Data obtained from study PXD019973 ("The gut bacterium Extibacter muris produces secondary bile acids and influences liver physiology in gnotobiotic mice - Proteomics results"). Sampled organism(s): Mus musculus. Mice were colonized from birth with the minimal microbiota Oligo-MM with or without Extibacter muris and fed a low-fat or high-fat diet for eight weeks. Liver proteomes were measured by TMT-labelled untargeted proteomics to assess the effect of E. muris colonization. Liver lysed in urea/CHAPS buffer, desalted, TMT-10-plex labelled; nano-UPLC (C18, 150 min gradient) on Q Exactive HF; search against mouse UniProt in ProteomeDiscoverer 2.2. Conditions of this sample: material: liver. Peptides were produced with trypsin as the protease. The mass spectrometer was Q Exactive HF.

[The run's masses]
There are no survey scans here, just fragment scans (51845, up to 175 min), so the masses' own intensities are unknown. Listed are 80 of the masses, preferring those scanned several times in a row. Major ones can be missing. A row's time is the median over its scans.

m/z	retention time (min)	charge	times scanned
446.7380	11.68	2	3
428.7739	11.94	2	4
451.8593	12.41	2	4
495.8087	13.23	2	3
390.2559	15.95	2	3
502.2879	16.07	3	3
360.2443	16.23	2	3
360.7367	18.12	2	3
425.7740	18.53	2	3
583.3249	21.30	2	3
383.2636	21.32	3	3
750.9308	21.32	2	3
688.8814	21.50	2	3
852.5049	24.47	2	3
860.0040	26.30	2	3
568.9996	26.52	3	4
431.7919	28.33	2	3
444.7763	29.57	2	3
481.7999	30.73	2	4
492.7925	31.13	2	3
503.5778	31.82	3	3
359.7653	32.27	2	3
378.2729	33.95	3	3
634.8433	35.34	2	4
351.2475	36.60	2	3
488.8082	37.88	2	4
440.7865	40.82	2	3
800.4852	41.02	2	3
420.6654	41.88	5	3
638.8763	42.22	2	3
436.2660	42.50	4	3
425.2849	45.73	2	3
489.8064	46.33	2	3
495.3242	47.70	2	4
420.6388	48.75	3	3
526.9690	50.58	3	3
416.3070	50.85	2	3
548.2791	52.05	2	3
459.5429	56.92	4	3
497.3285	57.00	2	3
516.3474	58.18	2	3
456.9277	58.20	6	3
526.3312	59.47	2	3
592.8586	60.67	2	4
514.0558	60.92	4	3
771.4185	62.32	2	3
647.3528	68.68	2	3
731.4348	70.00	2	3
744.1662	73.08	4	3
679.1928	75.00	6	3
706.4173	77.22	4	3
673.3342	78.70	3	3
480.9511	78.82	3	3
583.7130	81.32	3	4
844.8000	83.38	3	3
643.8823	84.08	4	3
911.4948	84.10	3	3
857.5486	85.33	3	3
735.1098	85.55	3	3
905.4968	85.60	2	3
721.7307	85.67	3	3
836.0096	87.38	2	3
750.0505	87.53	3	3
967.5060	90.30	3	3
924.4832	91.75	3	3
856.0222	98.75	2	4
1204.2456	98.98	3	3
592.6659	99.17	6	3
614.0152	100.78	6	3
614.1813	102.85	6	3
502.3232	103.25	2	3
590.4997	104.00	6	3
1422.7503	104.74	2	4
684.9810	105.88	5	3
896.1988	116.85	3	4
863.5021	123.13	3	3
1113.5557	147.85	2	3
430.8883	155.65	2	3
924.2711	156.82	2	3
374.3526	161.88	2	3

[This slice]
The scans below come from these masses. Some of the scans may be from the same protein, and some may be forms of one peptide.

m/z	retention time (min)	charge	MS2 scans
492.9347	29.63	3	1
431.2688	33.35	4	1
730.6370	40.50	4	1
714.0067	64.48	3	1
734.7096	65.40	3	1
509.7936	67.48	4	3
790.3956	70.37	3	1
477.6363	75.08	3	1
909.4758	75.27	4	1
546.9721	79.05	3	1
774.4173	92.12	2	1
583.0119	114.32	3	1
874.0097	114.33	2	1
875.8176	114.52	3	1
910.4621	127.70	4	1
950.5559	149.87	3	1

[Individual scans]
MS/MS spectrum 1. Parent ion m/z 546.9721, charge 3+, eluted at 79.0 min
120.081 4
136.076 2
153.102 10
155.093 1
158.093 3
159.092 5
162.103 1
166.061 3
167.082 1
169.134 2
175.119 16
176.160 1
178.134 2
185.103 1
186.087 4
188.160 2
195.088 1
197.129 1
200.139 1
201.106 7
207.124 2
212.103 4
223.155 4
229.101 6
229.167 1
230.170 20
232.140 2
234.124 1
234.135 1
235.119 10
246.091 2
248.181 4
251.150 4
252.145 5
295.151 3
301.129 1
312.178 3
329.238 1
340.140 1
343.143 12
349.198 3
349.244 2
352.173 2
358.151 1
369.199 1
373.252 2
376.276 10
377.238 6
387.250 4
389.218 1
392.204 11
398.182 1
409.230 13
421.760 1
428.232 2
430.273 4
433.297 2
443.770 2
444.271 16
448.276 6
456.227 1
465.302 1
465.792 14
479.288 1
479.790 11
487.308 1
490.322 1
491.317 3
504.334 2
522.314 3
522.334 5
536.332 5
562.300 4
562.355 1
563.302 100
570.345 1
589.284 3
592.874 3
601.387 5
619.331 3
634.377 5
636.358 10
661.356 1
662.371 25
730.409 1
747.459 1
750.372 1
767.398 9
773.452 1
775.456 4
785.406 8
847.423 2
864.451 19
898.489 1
Leading candidate: (+229.16)-FADVIPMNLPHR
How sure: almost certain
Explained peaks: b3 = 563.302, b4 = 662.371, tag ion = 230.170, y7 = 864.451, y1 = 175.119, y3 = 409.230, int PMN = 343.143, y3-NH3 = 392.204, int PH = 235.119, y5 = 636.358, y6 = 767.398, int PM-CO = 201.106, b1 = 377.238, b2 = 448.276, int PM = 229.101, a4 = 634.377, b5 = 775.456, immonium F = 120.081, y1-NH3 = 158.093, y2-NH3 = 295.151, y5-NH3 = 619.331, y2 = 312.178, y4 = 522.314, a1 = 349.244, y7-NH3 = 847.423, int PH-CO = 207.124, int MN = 246.091, int IPMN = 456.227, y6-NH3 = 750.372, a5 = 747.459
Likely also present: (+229.16)-GK(+229.16)ENALLPNWLHLPVGYHGR [z=5] - y2 = 232.140, y3 = 369.199, y5 = 589.284, y7 = 785.406, y8 = 898.489

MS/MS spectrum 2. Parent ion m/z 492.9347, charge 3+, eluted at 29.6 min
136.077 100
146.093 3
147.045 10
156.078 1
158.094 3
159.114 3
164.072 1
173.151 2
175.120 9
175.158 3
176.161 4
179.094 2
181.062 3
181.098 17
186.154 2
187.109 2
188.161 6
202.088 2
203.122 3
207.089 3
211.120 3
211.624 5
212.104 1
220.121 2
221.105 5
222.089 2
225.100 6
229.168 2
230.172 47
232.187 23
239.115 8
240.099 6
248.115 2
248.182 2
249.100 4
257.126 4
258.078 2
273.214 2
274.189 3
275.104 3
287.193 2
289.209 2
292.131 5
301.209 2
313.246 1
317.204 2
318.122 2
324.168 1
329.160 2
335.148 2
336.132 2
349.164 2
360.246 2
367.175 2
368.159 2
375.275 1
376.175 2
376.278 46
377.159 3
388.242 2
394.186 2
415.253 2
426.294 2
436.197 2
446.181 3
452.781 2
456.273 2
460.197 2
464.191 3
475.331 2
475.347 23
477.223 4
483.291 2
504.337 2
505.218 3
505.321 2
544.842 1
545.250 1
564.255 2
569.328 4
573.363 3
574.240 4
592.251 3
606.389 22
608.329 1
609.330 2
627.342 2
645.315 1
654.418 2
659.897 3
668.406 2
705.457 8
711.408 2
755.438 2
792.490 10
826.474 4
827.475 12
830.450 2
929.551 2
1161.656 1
Leading candidate: YQQQHSVMVK(+229.16)
How sure: almost certain
Explained peaks: immonium Y = 136.077, tag ion = 230.172, y1 = 376.278, y2 = 475.347, y3 = 606.389, y5 = 792.490, y4 = 705.457, int HS = 225.100, b2 = 292.131, int QQ = 257.126, int SV-CO = 159.114, b2-NH3 = 275.104, int HS-H2O = 207.089, int SV = 187.109, y6-H2O 2+ = 456.273, y6 = 929.551, int QQH = 394.186, int HSV = 324.168

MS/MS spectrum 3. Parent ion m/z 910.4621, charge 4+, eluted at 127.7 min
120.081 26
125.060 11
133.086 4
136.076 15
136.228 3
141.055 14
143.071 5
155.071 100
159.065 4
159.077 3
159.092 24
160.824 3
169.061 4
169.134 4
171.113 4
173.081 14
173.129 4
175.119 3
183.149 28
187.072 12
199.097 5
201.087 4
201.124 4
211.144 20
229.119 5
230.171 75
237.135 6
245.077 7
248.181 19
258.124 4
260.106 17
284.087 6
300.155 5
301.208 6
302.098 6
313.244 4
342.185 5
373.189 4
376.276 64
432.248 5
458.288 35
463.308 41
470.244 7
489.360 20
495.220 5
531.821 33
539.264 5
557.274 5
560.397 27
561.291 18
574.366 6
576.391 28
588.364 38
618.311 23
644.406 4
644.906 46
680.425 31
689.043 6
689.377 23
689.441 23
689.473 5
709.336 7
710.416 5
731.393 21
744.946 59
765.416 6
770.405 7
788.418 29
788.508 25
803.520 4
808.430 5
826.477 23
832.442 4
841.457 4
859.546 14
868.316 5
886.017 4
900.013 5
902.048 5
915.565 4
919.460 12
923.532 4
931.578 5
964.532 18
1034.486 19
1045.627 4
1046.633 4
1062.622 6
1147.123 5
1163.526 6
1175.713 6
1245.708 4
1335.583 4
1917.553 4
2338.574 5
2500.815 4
Leading candidate: (+229.16)-AMEGLGMDEGDGEASILPIMQ(+0.98)SIMQNLLSK(+229.16) picked at isotope +1
How sure: more likely than not
Other possibilities: (+229.16)-AMEGLGMDEGDGEASILPIMQSIMQNLLSK(+229.16) picked at isotope +2 [less likely]
Explained peaks for the leading candidate: tag ion = 230.171, y1 = 376.276, y2 = 463.308, b6 = 788.418, y3 = 576.391, b4 = 618.311, b5 = 731.393, b8 = 1034.486, b3 = 561.291, b7 = 919.460, b6-H2O = 770.405, b1 = 301.208, b9 = 1163.526, int DEG-H2O = 284.087, int DEG = 302.098, y8 = 1175.713, y7 = 1062.622, y4 = 689.473, b2 = 432.248, int EGL = 300.155, y6 = 931.578, int PIM = 342.185, b11 = 1335.583, y9-NH3 = 1245.708, y5 = 803.520, y14 2+ = 923.532, int IMQ = 373.189

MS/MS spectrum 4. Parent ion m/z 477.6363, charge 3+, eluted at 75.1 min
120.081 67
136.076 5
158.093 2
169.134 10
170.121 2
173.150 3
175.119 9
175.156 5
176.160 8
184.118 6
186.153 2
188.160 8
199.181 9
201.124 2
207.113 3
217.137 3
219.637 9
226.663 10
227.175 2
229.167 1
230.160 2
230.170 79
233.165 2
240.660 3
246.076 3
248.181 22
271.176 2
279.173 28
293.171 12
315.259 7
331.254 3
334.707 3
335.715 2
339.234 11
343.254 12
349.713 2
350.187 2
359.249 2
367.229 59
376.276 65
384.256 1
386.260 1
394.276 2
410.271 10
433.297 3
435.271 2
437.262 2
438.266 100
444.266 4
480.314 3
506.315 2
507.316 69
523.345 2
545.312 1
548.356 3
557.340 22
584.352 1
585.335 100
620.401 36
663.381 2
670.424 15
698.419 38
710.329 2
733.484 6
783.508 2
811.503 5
Leading candidate: (+229.16)-HAFLILMK(+229.16)
How sure: almost certain
Explained peaks: b3 = 585.335, b2 = 438.266, tag ion = 230.170, y2 = 507.316, immonium F = 120.081, y1 = 376.276, b1 = 367.229, b4 = 698.419, y3 = 620.401, a3 = 557.340, a4 = 670.424, b3 2+ = 293.171, a1 = 339.234, a2 = 410.271, int LI-CO = 199.181, b2 2+ = 219.637, y4 = 733.484, b1 2+ = 184.118, b5 = 811.503, y1-NH3 = 359.249, b4 2+ = 349.713, int LI = 227.175, a5 = 783.508

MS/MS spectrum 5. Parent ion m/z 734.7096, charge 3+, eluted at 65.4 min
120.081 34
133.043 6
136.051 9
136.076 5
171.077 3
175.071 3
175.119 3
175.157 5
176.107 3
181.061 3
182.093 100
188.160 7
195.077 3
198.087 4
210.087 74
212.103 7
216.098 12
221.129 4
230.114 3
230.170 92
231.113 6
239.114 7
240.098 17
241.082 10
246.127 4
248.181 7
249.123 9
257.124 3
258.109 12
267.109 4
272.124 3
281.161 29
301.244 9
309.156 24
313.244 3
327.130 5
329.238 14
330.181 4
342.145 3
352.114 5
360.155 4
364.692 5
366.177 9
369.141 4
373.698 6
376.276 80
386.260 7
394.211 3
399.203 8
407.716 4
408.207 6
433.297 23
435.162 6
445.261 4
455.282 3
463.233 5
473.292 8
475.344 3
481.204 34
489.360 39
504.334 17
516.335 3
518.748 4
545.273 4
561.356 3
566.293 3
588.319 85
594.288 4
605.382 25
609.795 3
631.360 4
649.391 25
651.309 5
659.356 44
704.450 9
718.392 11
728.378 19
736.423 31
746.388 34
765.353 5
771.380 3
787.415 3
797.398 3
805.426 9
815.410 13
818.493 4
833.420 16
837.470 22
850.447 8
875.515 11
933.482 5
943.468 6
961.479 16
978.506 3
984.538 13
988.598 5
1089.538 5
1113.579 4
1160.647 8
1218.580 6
Leading candidate: (+229.16)-VGSDASSQQEFTSC(+57.02)LK(+229.16)
How sure: almost certain
Explained peaks: tag ion = 230.170, b4 = 588.319, y1 = 376.276, b5 = 659.356, y2 = 489.360, immonium F = 120.081, b6 = 746.388, y4 = 736.423, y3 = 649.391, y5 = 837.470, b6-H2O = 728.378, int QE-H2O = 240.098, b7 = 833.420, b8 = 961.479, b1 = 329.238, b7-H2O = 815.410, y6 = 984.538, int SQ = 216.098, int QE = 258.109, a6 = 718.392, a7 = 805.426, a1 = 301.244, int FT = 249.123, b3 = 473.292, b2 = 386.260, immonium C(cam) = 133.043, b10 = 1218.580, b8-H2O = 943.468, int FT-H2O = 231.113, a8 = 933.482, b9 = 1089.538, int SQ-H2O = 198.087, int FT-CO = 221.129, y7 = 1113.579, a5 = 631.360, int QQ = 257.124, int QE-CO = 230.114, b3-H2O = 455.282, int SS = 175.071

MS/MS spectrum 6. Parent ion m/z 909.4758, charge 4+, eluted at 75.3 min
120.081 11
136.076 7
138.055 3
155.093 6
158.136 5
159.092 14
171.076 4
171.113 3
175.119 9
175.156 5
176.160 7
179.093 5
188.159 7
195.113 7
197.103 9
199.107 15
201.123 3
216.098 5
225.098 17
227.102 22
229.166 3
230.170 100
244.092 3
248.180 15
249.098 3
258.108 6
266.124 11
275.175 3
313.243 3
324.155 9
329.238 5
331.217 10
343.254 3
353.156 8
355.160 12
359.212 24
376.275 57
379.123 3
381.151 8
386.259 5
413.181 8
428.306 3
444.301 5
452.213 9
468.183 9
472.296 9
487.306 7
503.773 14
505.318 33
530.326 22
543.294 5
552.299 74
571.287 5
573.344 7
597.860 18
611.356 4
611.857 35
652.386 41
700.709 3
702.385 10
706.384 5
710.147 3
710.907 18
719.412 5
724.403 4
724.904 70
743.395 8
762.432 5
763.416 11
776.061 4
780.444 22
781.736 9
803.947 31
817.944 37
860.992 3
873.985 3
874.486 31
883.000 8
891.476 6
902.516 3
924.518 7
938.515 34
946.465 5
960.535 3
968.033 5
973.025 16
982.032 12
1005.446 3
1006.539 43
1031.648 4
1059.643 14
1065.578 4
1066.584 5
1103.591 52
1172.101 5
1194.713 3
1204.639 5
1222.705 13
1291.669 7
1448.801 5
Leading candidate: (+229.16)-EITEK(+229.16)YPEWLQSHQDSTPPEQFEK(+229.16) picked at isotope +1
How sure: almost certain
Explained peaks: tag ion = 230.170, y7 2+ = 552.299, b8 2+ = 724.904, y1 = 376.275, y7 = 1103.591, y6 = 1006.539, y3 = 652.386, b9 2+ = 817.944, b6 2+ = 611.857, b11 2+ = 938.515, y2 = 505.318, b10 2+ = 874.486, b1 = 359.212, b5 2+ = 530.326, int PE = 227.102, y4 = 780.444, int SH = 225.098, b12-H2O 2+ = 973.025, int TP = 199.107, b5 = 1059.643, immonium W = 159.092, y6 2+ = 503.773, b6 = 1222.705, b12 2+ = 982.032, int PEQ = 355.160, y4-NH3 = 763.416, immonium F = 120.081, int HQ = 266.124, b4 = 702.385, a1 = 331.217, b2 = 472.296, int PPE = 324.155, int SHQD = 468.183, int PPEQ = 452.213, b15 3+ = 781.736, int SH-CO = 197.103, b14 3+ = 743.395, int HQD = 381.151, int QSH = 353.156, int PEW = 413.181, y9 = 1291.669, b3 = 573.344, int PP = 195.113, immonium Y = 136.076, y2-H2O = 487.306, y5-H2O = 891.476, int EQ = 258.108, int QS = 216.098, y4-H2O = 762.432, y8 = 1204.639, a2 = 444.301, y7-H2O 2+ = 543.294, b8 = 1448.801, b15 2+ = 1172.101, a5 = 1031.648, int QD = 244.092, b13 3+ = 700.709, a6 = 1194.713, int TP-CO = 171.113

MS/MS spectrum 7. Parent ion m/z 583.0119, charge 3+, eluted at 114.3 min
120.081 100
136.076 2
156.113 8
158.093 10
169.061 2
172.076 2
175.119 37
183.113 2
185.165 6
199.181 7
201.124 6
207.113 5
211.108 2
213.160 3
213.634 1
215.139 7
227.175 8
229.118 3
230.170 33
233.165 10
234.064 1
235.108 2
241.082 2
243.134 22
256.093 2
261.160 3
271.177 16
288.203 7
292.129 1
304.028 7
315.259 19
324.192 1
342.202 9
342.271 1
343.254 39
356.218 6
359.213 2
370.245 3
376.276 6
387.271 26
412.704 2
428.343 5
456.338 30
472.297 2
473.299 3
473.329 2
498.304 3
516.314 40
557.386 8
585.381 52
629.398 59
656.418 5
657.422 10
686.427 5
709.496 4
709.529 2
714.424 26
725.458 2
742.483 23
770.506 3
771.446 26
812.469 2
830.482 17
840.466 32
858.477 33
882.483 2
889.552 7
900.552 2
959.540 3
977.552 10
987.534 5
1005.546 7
Leading candidate: (+229.16)-ILEEGSFLLEVLR
How sure: almost certain
Explained peaks: immonium F = 120.081, y5 = 629.398, b3 = 585.381, y4 = 516.314, b1 = 343.254, y1 = 175.119, tag ion = 230.170, b6 = 858.477, b6-H2O = 840.466, b2 = 456.338, y3 = 387.271, b5 = 771.446, b4 = 714.424, y6 = 742.483, int LE = 243.134, a1 = 315.259, a6 = 830.482, y2-NH3 = 271.177, y1-NH3 = 158.093, a7 = 977.552, int FL-CO = 233.165, int LEV = 342.202, a3 = 557.386, int LL = 227.175, b7 = 1005.546, y2 = 288.203, int LL-CO = 199.181, int LE-CO = 215.139, y7 = 889.552, int LLE = 356.218, int EV-CO = 201.124, int VL-CO = 185.165, a4 = 686.427, b7-H2O = 987.534, a2 = 428.343, int SF-CO = 207.113, int EV = 229.118, int FL = 261.160, int VL = 213.160, y4-H2O = 498.304, y3-NH3 = 370.245, int SF = 235.108, y6-NH3 = 725.458, int EV-H2O = 211.108, int GSF = 292.129, int LEV-H2O = 324.192

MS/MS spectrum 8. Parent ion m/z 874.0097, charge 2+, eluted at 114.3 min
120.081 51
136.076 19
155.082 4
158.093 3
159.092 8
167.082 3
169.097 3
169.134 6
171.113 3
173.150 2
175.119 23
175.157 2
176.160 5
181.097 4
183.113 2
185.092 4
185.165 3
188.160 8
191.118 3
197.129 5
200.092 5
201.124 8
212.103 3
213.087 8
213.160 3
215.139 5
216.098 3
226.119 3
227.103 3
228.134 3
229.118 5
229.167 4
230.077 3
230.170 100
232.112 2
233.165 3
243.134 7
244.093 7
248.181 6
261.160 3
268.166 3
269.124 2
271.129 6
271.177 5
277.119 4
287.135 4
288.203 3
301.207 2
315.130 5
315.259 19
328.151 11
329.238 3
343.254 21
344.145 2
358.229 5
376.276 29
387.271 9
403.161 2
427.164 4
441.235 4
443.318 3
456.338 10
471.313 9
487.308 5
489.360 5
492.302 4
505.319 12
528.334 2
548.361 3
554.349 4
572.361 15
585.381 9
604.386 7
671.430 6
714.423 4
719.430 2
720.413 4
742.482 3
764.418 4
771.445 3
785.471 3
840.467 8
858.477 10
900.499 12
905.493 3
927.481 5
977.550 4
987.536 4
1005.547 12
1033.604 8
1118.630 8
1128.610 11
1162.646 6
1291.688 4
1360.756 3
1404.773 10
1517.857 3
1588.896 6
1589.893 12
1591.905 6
The same neutral mass as scan 7, in a different charge state and at about the same time. Shared peaks include scan 7's b4, b5, b6, b7, y1, y2, y3 and y6.
Leading candidate: (+229.16)-ILEEGSFLLEVLR
How sure: almost certain
Explained peaks: tag ion = 230.170, immonium F = 120.081, y1 = 175.119, b1 = 343.254, a1 = 315.259, b7 = 1005.547, b6 = 858.477, y12 = 1404.773, b2 = 456.338, b3 = 585.381, y3 = 387.271, b8 = 1118.630, y9 = 1033.604, b6-H2O = 840.467, y10 = 1162.646, y2-NH3 = 271.177, b4 = 714.423, b7-H2O = 987.536, y11 = 1291.688, a7 = 977.550, b5 = 771.445, y1-NH3 = 158.093, y6 = 742.482, y2 = 288.203, b10 = 1360.756

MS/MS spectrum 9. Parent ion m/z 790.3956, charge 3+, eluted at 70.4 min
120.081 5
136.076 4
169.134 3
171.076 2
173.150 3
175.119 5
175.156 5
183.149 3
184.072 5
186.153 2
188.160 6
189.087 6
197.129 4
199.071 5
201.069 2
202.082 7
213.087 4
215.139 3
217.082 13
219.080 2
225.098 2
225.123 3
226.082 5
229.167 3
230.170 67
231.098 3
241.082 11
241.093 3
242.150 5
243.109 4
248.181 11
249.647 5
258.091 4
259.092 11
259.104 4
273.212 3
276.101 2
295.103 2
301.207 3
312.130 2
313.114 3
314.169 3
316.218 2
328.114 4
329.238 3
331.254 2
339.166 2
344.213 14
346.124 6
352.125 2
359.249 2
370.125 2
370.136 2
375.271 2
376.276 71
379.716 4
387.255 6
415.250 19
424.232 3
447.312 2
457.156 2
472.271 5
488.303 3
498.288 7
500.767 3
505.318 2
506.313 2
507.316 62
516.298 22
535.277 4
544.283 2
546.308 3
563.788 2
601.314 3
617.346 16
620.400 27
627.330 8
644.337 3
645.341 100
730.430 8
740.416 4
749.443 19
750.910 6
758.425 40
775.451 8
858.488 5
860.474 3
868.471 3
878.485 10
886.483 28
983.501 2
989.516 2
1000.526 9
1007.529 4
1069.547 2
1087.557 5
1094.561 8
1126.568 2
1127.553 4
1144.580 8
Leading candidate: (+229.16)-NATELQNSGMSEEELMK(+229.16)
How sure: almost certain
Explained peaks: b4 = 645.341, y1 = 376.276, tag ion = 230.170, y2 = 507.316, b5 = 758.425, b6 = 886.483, y3 = 620.400, b3 = 516.298, y4 = 749.443, b2 = 415.250, a4 = 617.346, b1 = 344.213, int SE = 217.082, int EE = 259.092, int EE-H2O = 241.082, y5 = 878.485, b7 = 1000.526, b4-H2O = 627.330, a5 = 730.430, y7 = 1094.561, b9 = 1144.580, int NS = 202.082, b3-H2O = 498.288, int SE-CO = 189.087, int SEE = 346.124, a2 = 387.255, int LQ = 242.150, int NS-H2O = 184.072, a6 = 858.488, b8 = 1087.557, int SE-H2O = 199.071, y6 = 1007.529, int QN = 243.109, b9-NH3 = 1127.553, int NSG = 259.104, int SGM-H2O = 258.091, int TE-H2O = 213.087, b5-H2O = 740.416, int SEE-H2O = 328.114, int NSG-H2O = 241.093, int TE = 231.098, a3 = 488.303, y5-H2O = 860.474, b6-H2O = 868.471, int SGM = 276.101, int MS = 219.080, b7-NH3 = 983.501, b9-H2O = 1126.568, y6-H2O = 989.516, int MS-H2O = 201.069, y1-NH3 = 359.249, a1 = 316.218, b8-H2O = 1069.547

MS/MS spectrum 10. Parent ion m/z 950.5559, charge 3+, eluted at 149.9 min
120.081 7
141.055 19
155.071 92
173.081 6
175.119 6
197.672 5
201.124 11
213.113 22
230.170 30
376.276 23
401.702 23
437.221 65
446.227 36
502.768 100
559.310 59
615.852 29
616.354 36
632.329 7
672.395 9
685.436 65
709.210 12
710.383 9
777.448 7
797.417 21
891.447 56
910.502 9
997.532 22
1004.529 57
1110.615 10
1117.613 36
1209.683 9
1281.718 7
Leading candidate: (+229.16)-MDGVSTAILLLLLAVISLSLTFSSR
How sure: highly likely
Explained peaks: b8 = 1004.529, b7 = 891.447, b9 = 1117.613, tag ion = 230.170, y9 = 997.532, y7 = 797.417, y10 = 1110.615, y6 = 710.383, y8 = 910.502, y11 = 1209.683, b4 = 632.329, immonium F = 120.081, y1 = 175.119

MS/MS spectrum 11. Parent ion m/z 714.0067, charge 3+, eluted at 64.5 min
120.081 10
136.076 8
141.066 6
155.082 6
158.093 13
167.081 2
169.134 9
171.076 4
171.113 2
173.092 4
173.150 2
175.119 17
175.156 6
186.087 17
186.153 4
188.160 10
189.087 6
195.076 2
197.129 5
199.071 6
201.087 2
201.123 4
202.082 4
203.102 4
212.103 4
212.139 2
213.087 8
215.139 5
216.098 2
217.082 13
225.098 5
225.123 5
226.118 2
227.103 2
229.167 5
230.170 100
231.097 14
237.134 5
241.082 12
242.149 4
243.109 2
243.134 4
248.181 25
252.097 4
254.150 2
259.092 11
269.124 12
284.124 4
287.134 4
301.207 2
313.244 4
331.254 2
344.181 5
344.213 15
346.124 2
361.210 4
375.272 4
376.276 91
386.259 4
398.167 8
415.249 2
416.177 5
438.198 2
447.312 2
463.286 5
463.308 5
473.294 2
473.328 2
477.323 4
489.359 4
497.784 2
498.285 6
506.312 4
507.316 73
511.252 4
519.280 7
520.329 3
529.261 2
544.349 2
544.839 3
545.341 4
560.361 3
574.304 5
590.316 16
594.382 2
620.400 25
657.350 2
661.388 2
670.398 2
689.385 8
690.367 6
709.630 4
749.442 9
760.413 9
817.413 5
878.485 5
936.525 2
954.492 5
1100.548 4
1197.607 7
Against scan 9, this peptide measures about 229.17 Da lighter. Recurring here: scan 9's y1, y2, y3, y4 and y5. Moved by the same mass: that scan's b2 to 186.087, b3 to 287.134, b4 to 416.177, b5 to 529.261.
Leading candidate: NATELQNSGMSEEELMK(+229.16)
How sure: almost certain
Explained peaks: tag ion = 230.170, y1 = 376.276, y2 = 507.316, y3 = 620.400, b2 = 186.087, a2 = 158.093, b3-H2O = 269.124, y4 = 749.442, b4-H2O = 398.167, int TEL = 344.181, y5 = 878.485, b4 = 416.177, b3 = 287.134, b5-H2O = 511.252, b5 = 529.261, int SEE = 346.124

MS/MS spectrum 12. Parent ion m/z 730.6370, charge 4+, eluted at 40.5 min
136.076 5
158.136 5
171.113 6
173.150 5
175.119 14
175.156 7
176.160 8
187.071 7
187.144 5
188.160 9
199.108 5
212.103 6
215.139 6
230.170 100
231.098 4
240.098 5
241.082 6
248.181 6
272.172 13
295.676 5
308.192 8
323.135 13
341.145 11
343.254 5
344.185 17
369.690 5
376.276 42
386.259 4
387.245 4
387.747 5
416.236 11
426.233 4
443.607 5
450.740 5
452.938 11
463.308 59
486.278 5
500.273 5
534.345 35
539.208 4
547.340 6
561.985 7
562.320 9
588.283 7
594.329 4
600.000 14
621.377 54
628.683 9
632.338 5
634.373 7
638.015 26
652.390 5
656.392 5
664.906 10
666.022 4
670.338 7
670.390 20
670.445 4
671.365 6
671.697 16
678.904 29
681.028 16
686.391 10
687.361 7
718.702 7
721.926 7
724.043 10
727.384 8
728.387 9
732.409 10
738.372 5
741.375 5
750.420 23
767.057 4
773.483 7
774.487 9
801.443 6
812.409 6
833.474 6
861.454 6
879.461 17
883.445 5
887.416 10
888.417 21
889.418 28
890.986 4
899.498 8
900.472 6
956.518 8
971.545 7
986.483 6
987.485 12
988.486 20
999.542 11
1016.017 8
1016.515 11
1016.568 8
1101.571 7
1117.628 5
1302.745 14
Leading candidate: (+229.16)-ADRDAAAVK(+229.16)PTENNEEESASK(+229.16)
How sure: almost certain
Explained peaks: tag ion = 230.170, y2 = 463.308, y4 = 621.377, y1 = 376.276, y3 = 534.345, b9 2+ = 678.904, b14 3+ = 638.015, y5 = 750.420, b9-NH3 2+ = 670.390, b4 2+ = 344.185, y6 = 879.461, b15 3+ = 681.028, b13 3+ = 600.000, b8 = 999.542, b9 3+ = 452.938, b2 = 416.236, y5-H2O = 732.409, b16 3+ = 724.043, b12 3+ M+1 = 562.320, b13 2+ = 899.498, b14 2+ = 956.518, b12 3+ = 561.985, int DA = 187.071, a8 = 971.545, b4-NH3 = 670.338, b4 = 687.361, b12-H2O 2+ = 833.474, y6-H2O = 861.454, b7 = 900.472, int AV = 171.113, b6-NH3 = 812.409, b8 2+ = 500.273, int PT = 199.108, b7 2+ = 450.740, b7-NH3 = 883.445, b5-NH3 = 741.375, b13-NH3 2+ = 890.986, int TE = 231.098, b17 3+ = 767.057

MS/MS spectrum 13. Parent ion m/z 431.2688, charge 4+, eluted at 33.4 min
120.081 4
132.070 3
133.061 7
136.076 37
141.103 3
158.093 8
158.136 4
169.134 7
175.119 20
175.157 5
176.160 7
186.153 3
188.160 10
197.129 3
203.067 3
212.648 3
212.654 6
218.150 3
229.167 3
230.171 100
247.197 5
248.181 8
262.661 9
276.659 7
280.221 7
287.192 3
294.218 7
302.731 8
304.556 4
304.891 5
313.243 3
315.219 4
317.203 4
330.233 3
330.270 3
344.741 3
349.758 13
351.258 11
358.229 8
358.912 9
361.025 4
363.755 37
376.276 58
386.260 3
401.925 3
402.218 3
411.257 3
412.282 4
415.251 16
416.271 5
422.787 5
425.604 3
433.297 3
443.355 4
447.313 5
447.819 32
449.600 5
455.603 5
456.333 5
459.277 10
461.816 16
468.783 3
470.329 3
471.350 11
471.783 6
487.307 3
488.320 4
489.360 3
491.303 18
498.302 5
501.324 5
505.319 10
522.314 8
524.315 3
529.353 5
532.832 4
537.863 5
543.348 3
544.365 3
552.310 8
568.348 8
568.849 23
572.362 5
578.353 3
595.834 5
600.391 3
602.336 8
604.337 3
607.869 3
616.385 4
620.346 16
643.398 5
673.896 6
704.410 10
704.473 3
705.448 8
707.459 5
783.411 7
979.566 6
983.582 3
Leading candidate: (+229.16)-K(+229.16)RPVYEDK(+229.16)
How sure: highly likely
Explained peaks: tag ion = 230.171, y1 = 376.276, b2-NH3 2+ = 363.755, immonium Y = 136.076, y2 = 491.303, b4-NH3 2+ = 461.816, y3 = 620.346, y3-H2O = 602.336, b1 2+ = 294.218, y4 = 783.411, b7 2+ = 673.896, b7 3+ = 449.600, b6 2+ = 616.385, b3-NH3 2+ = 412.282, b5-NH3 2+ = 543.348, b6 3+ = 411.257, b6-NH3 2+ = 607.869, b4 2+ = 470.329

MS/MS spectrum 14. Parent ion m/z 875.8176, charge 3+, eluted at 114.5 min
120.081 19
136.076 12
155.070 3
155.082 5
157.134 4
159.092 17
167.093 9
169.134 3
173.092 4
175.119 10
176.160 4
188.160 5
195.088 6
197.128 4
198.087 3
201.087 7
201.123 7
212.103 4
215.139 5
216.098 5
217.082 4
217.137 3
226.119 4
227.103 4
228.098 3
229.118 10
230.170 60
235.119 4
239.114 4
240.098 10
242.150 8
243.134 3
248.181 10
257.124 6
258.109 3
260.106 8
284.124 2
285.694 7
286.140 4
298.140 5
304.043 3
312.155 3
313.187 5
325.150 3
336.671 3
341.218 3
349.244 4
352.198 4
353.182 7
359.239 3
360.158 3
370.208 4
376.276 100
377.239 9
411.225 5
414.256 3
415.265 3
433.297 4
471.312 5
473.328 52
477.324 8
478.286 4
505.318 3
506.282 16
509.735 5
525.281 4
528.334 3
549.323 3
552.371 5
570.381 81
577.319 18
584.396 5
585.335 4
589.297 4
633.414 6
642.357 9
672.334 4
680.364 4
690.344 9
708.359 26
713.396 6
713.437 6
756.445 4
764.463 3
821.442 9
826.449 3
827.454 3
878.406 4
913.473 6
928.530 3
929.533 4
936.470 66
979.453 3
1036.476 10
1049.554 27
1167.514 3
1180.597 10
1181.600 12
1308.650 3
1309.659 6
Leading candidate: (+229.16)-FEAMLDLMQQLQALGHPPK(+229.16)
How sure: almost certain
Explained peaks: y1 = 376.276, y3 = 570.381, b6 = 936.470, tag ion = 230.170, y2 = 473.328, b7 = 1049.554, b4 = 708.359, immonium F = 120.081, b3 = 577.319, b2 = 506.282, b8 M+1 = 1181.600, int LD = 229.118, b8 = 1180.597, b5 = 821.442, b4-H2O = 690.344, b1 = 377.239, int GH-CO = 167.093, int MQ = 260.106, int QL = 242.150, y3 2+ = 285.694, int EA = 201.087, int LD-CO = 201.123, int GH = 195.088, int QQ = 257.124, int LQA = 313.187, y3-H2O = 552.371, int QQL = 370.208, int EA-CO = 173.092, a2 = 478.286, a1 = 349.244, int HP = 235.119, a4 = 680.364, b9 = 1308.650, y5 = 764.463, a3 = 549.323, int MLD = 360.158

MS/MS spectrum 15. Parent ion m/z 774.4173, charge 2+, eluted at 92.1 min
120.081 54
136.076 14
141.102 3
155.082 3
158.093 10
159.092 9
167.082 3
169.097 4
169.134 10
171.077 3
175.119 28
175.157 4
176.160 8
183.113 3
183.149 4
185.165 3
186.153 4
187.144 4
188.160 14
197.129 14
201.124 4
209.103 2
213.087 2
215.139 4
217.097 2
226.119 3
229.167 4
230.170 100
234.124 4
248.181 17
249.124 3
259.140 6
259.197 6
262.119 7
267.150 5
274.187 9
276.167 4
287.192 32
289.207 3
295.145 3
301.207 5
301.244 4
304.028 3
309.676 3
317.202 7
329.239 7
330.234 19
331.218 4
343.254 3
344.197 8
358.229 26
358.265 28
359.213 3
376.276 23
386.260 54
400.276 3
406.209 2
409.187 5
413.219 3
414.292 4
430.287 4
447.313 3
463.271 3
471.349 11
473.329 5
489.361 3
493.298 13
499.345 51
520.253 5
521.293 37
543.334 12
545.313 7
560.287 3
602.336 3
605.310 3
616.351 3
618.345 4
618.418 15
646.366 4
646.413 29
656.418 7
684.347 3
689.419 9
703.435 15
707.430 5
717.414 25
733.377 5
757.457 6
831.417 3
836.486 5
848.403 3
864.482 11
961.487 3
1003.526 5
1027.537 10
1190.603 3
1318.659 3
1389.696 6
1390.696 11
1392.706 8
Leading candidate: (+229.16)-GAYPVFFNFTR
How sure: almost certain
Explained peaks: tag ion = 230.170, immonium F = 120.081, b3 = 521.293, b1 = 287.192, y1 = 175.119, b2 = 358.229, b5 = 717.414, a2 = 330.234, immonium Y = 136.076, a3 = 493.298, b6 = 864.482, y8 = 1027.537, y1-NH3 = 158.093, a5 = 689.419, int PVF = 344.197, a1 = 259.197, y2-NH3 = 259.140, a6 = 836.486, int FFN = 409.187, y4-NH3 = 520.253, y2 = 276.167, b4 = 618.345, y5 = 684.347, y6 = 831.417, int PVFFN = 605.310, y9 = 1190.603, y3-NH3 = 406.209

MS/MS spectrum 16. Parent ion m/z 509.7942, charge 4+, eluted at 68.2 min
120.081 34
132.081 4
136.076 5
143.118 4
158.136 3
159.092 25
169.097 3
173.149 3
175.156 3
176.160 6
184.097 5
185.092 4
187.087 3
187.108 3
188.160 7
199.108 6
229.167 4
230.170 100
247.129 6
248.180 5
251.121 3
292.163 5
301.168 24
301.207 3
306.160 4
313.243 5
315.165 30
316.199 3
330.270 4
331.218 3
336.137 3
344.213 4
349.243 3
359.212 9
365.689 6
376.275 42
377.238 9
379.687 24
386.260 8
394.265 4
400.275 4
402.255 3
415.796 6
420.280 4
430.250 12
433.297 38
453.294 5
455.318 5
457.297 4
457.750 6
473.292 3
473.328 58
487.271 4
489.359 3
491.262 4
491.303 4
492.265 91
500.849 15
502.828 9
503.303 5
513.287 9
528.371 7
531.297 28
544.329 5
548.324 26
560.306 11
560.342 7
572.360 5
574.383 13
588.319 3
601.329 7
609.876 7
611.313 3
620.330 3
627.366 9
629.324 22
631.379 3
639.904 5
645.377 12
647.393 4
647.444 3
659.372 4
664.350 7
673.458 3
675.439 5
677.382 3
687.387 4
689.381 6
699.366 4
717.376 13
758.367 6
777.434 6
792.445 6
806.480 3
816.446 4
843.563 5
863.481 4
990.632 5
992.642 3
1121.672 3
Leading candidate: (+229.16)-FDHEMFGLK(+229.16)PK(+229.16)
How sure: almost certain
Explained peaks: tag ion = 230.170, b2 = 492.265, y2 = 473.328, y1 = 376.275, immonium F = 120.081, b3 2+ = 315.165, b4 2+ = 379.687, b3 = 629.324, y5 2+ = 500.849, y6 2+ = 574.383, b1 = 377.238, a3 = 601.329, int GLK(+229.16) = 528.371, b4 = 758.367, y3 2+ = 415.796, y7 2+ = 639.904, int FGLK(+229.16) = 675.439, y2-H2O = 455.318, b3-H2O 2+ = 306.160, int MFG = 336.137, b3-H2O = 611.313, a1 = 349.243

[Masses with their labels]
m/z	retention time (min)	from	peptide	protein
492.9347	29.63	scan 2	YQQQHSVMVK(+229.16)	Pex19
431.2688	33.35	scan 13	(+229.16)-K(+229.16)RPVYEDK(+229.16)	Eif5b
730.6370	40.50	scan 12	(+229.16)-ADRDAAAVK(+229.16)PTENNEEESASK(+229.16)	Eif5b
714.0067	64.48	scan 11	NATELQNSGMSEEELMK(+229.16)	Pex19
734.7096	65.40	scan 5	(+229.16)-VGSDASSQQEFTSC(+57.02)LK(+229.16)	Pex19
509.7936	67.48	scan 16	(+229.16)-FDHEMFGLK(+229.16)PK(+229.16)	Fmo5
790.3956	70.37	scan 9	(+229.16)-NATELQNSGMSEEELMK(+229.16)	Pex19
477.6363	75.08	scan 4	(+229.16)-HAFLILMK(+229.16)	Cyp2f2
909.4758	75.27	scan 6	(+229.16)-EITEK(+229.16)YPEWLQSHQDSTPPEQFEK(+229.16) picked at isotope +1	Pex19
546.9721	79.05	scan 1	(+229.16)-FADVIPMNLPHR	Cyp2f2
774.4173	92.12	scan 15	(+229.16)-GAYPVFFNFTR	Cyp2f2
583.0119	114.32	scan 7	(+229.16)-ILEEGSFLLEVLR	Cyp2f2
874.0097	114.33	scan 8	(+229.16)-ILEEGSFLLEVLR	Cyp2f2
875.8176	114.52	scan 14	(+229.16)-FEAMLDLMQQLQALGHPPK(+229.16)	Pex19
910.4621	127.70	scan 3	(+229.16)-AMEGLGMDEGDGEASILPIMQ(+0.98)SIMQNLLSK(+229.16) picked at isotope +1 (uncertain)	Pex19
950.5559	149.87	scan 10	(+229.16)-MDGVSTAILLLLLAVISLSLTFSSR	Cyp2f2

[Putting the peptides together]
- Scans 1, 4, 7, 8, 10 and 15: 5 peptides of Cytochrome P450 2F2 (Cyp2f2, P33267). These scans cover residues 1-25, 99-109, 146-158, 309-316 and 359-370 of its 491 residues.
- Scans 2, 3, 5, 6, 9, 11 and 14: 6 peptides of Peroxisomal biogenesis factor 19 (Pex19, Q8VCI5). These scans cover residues 115-130, 139-185, 194-227 and 248-266 of its 299 residues.
- Scans 12 and 13: 2 peptides of Eukaryotic translation initiation factor 5B (Eif5b, Q05D44). These scans cover residues 74-94 and 441-448 of its 1216 residues.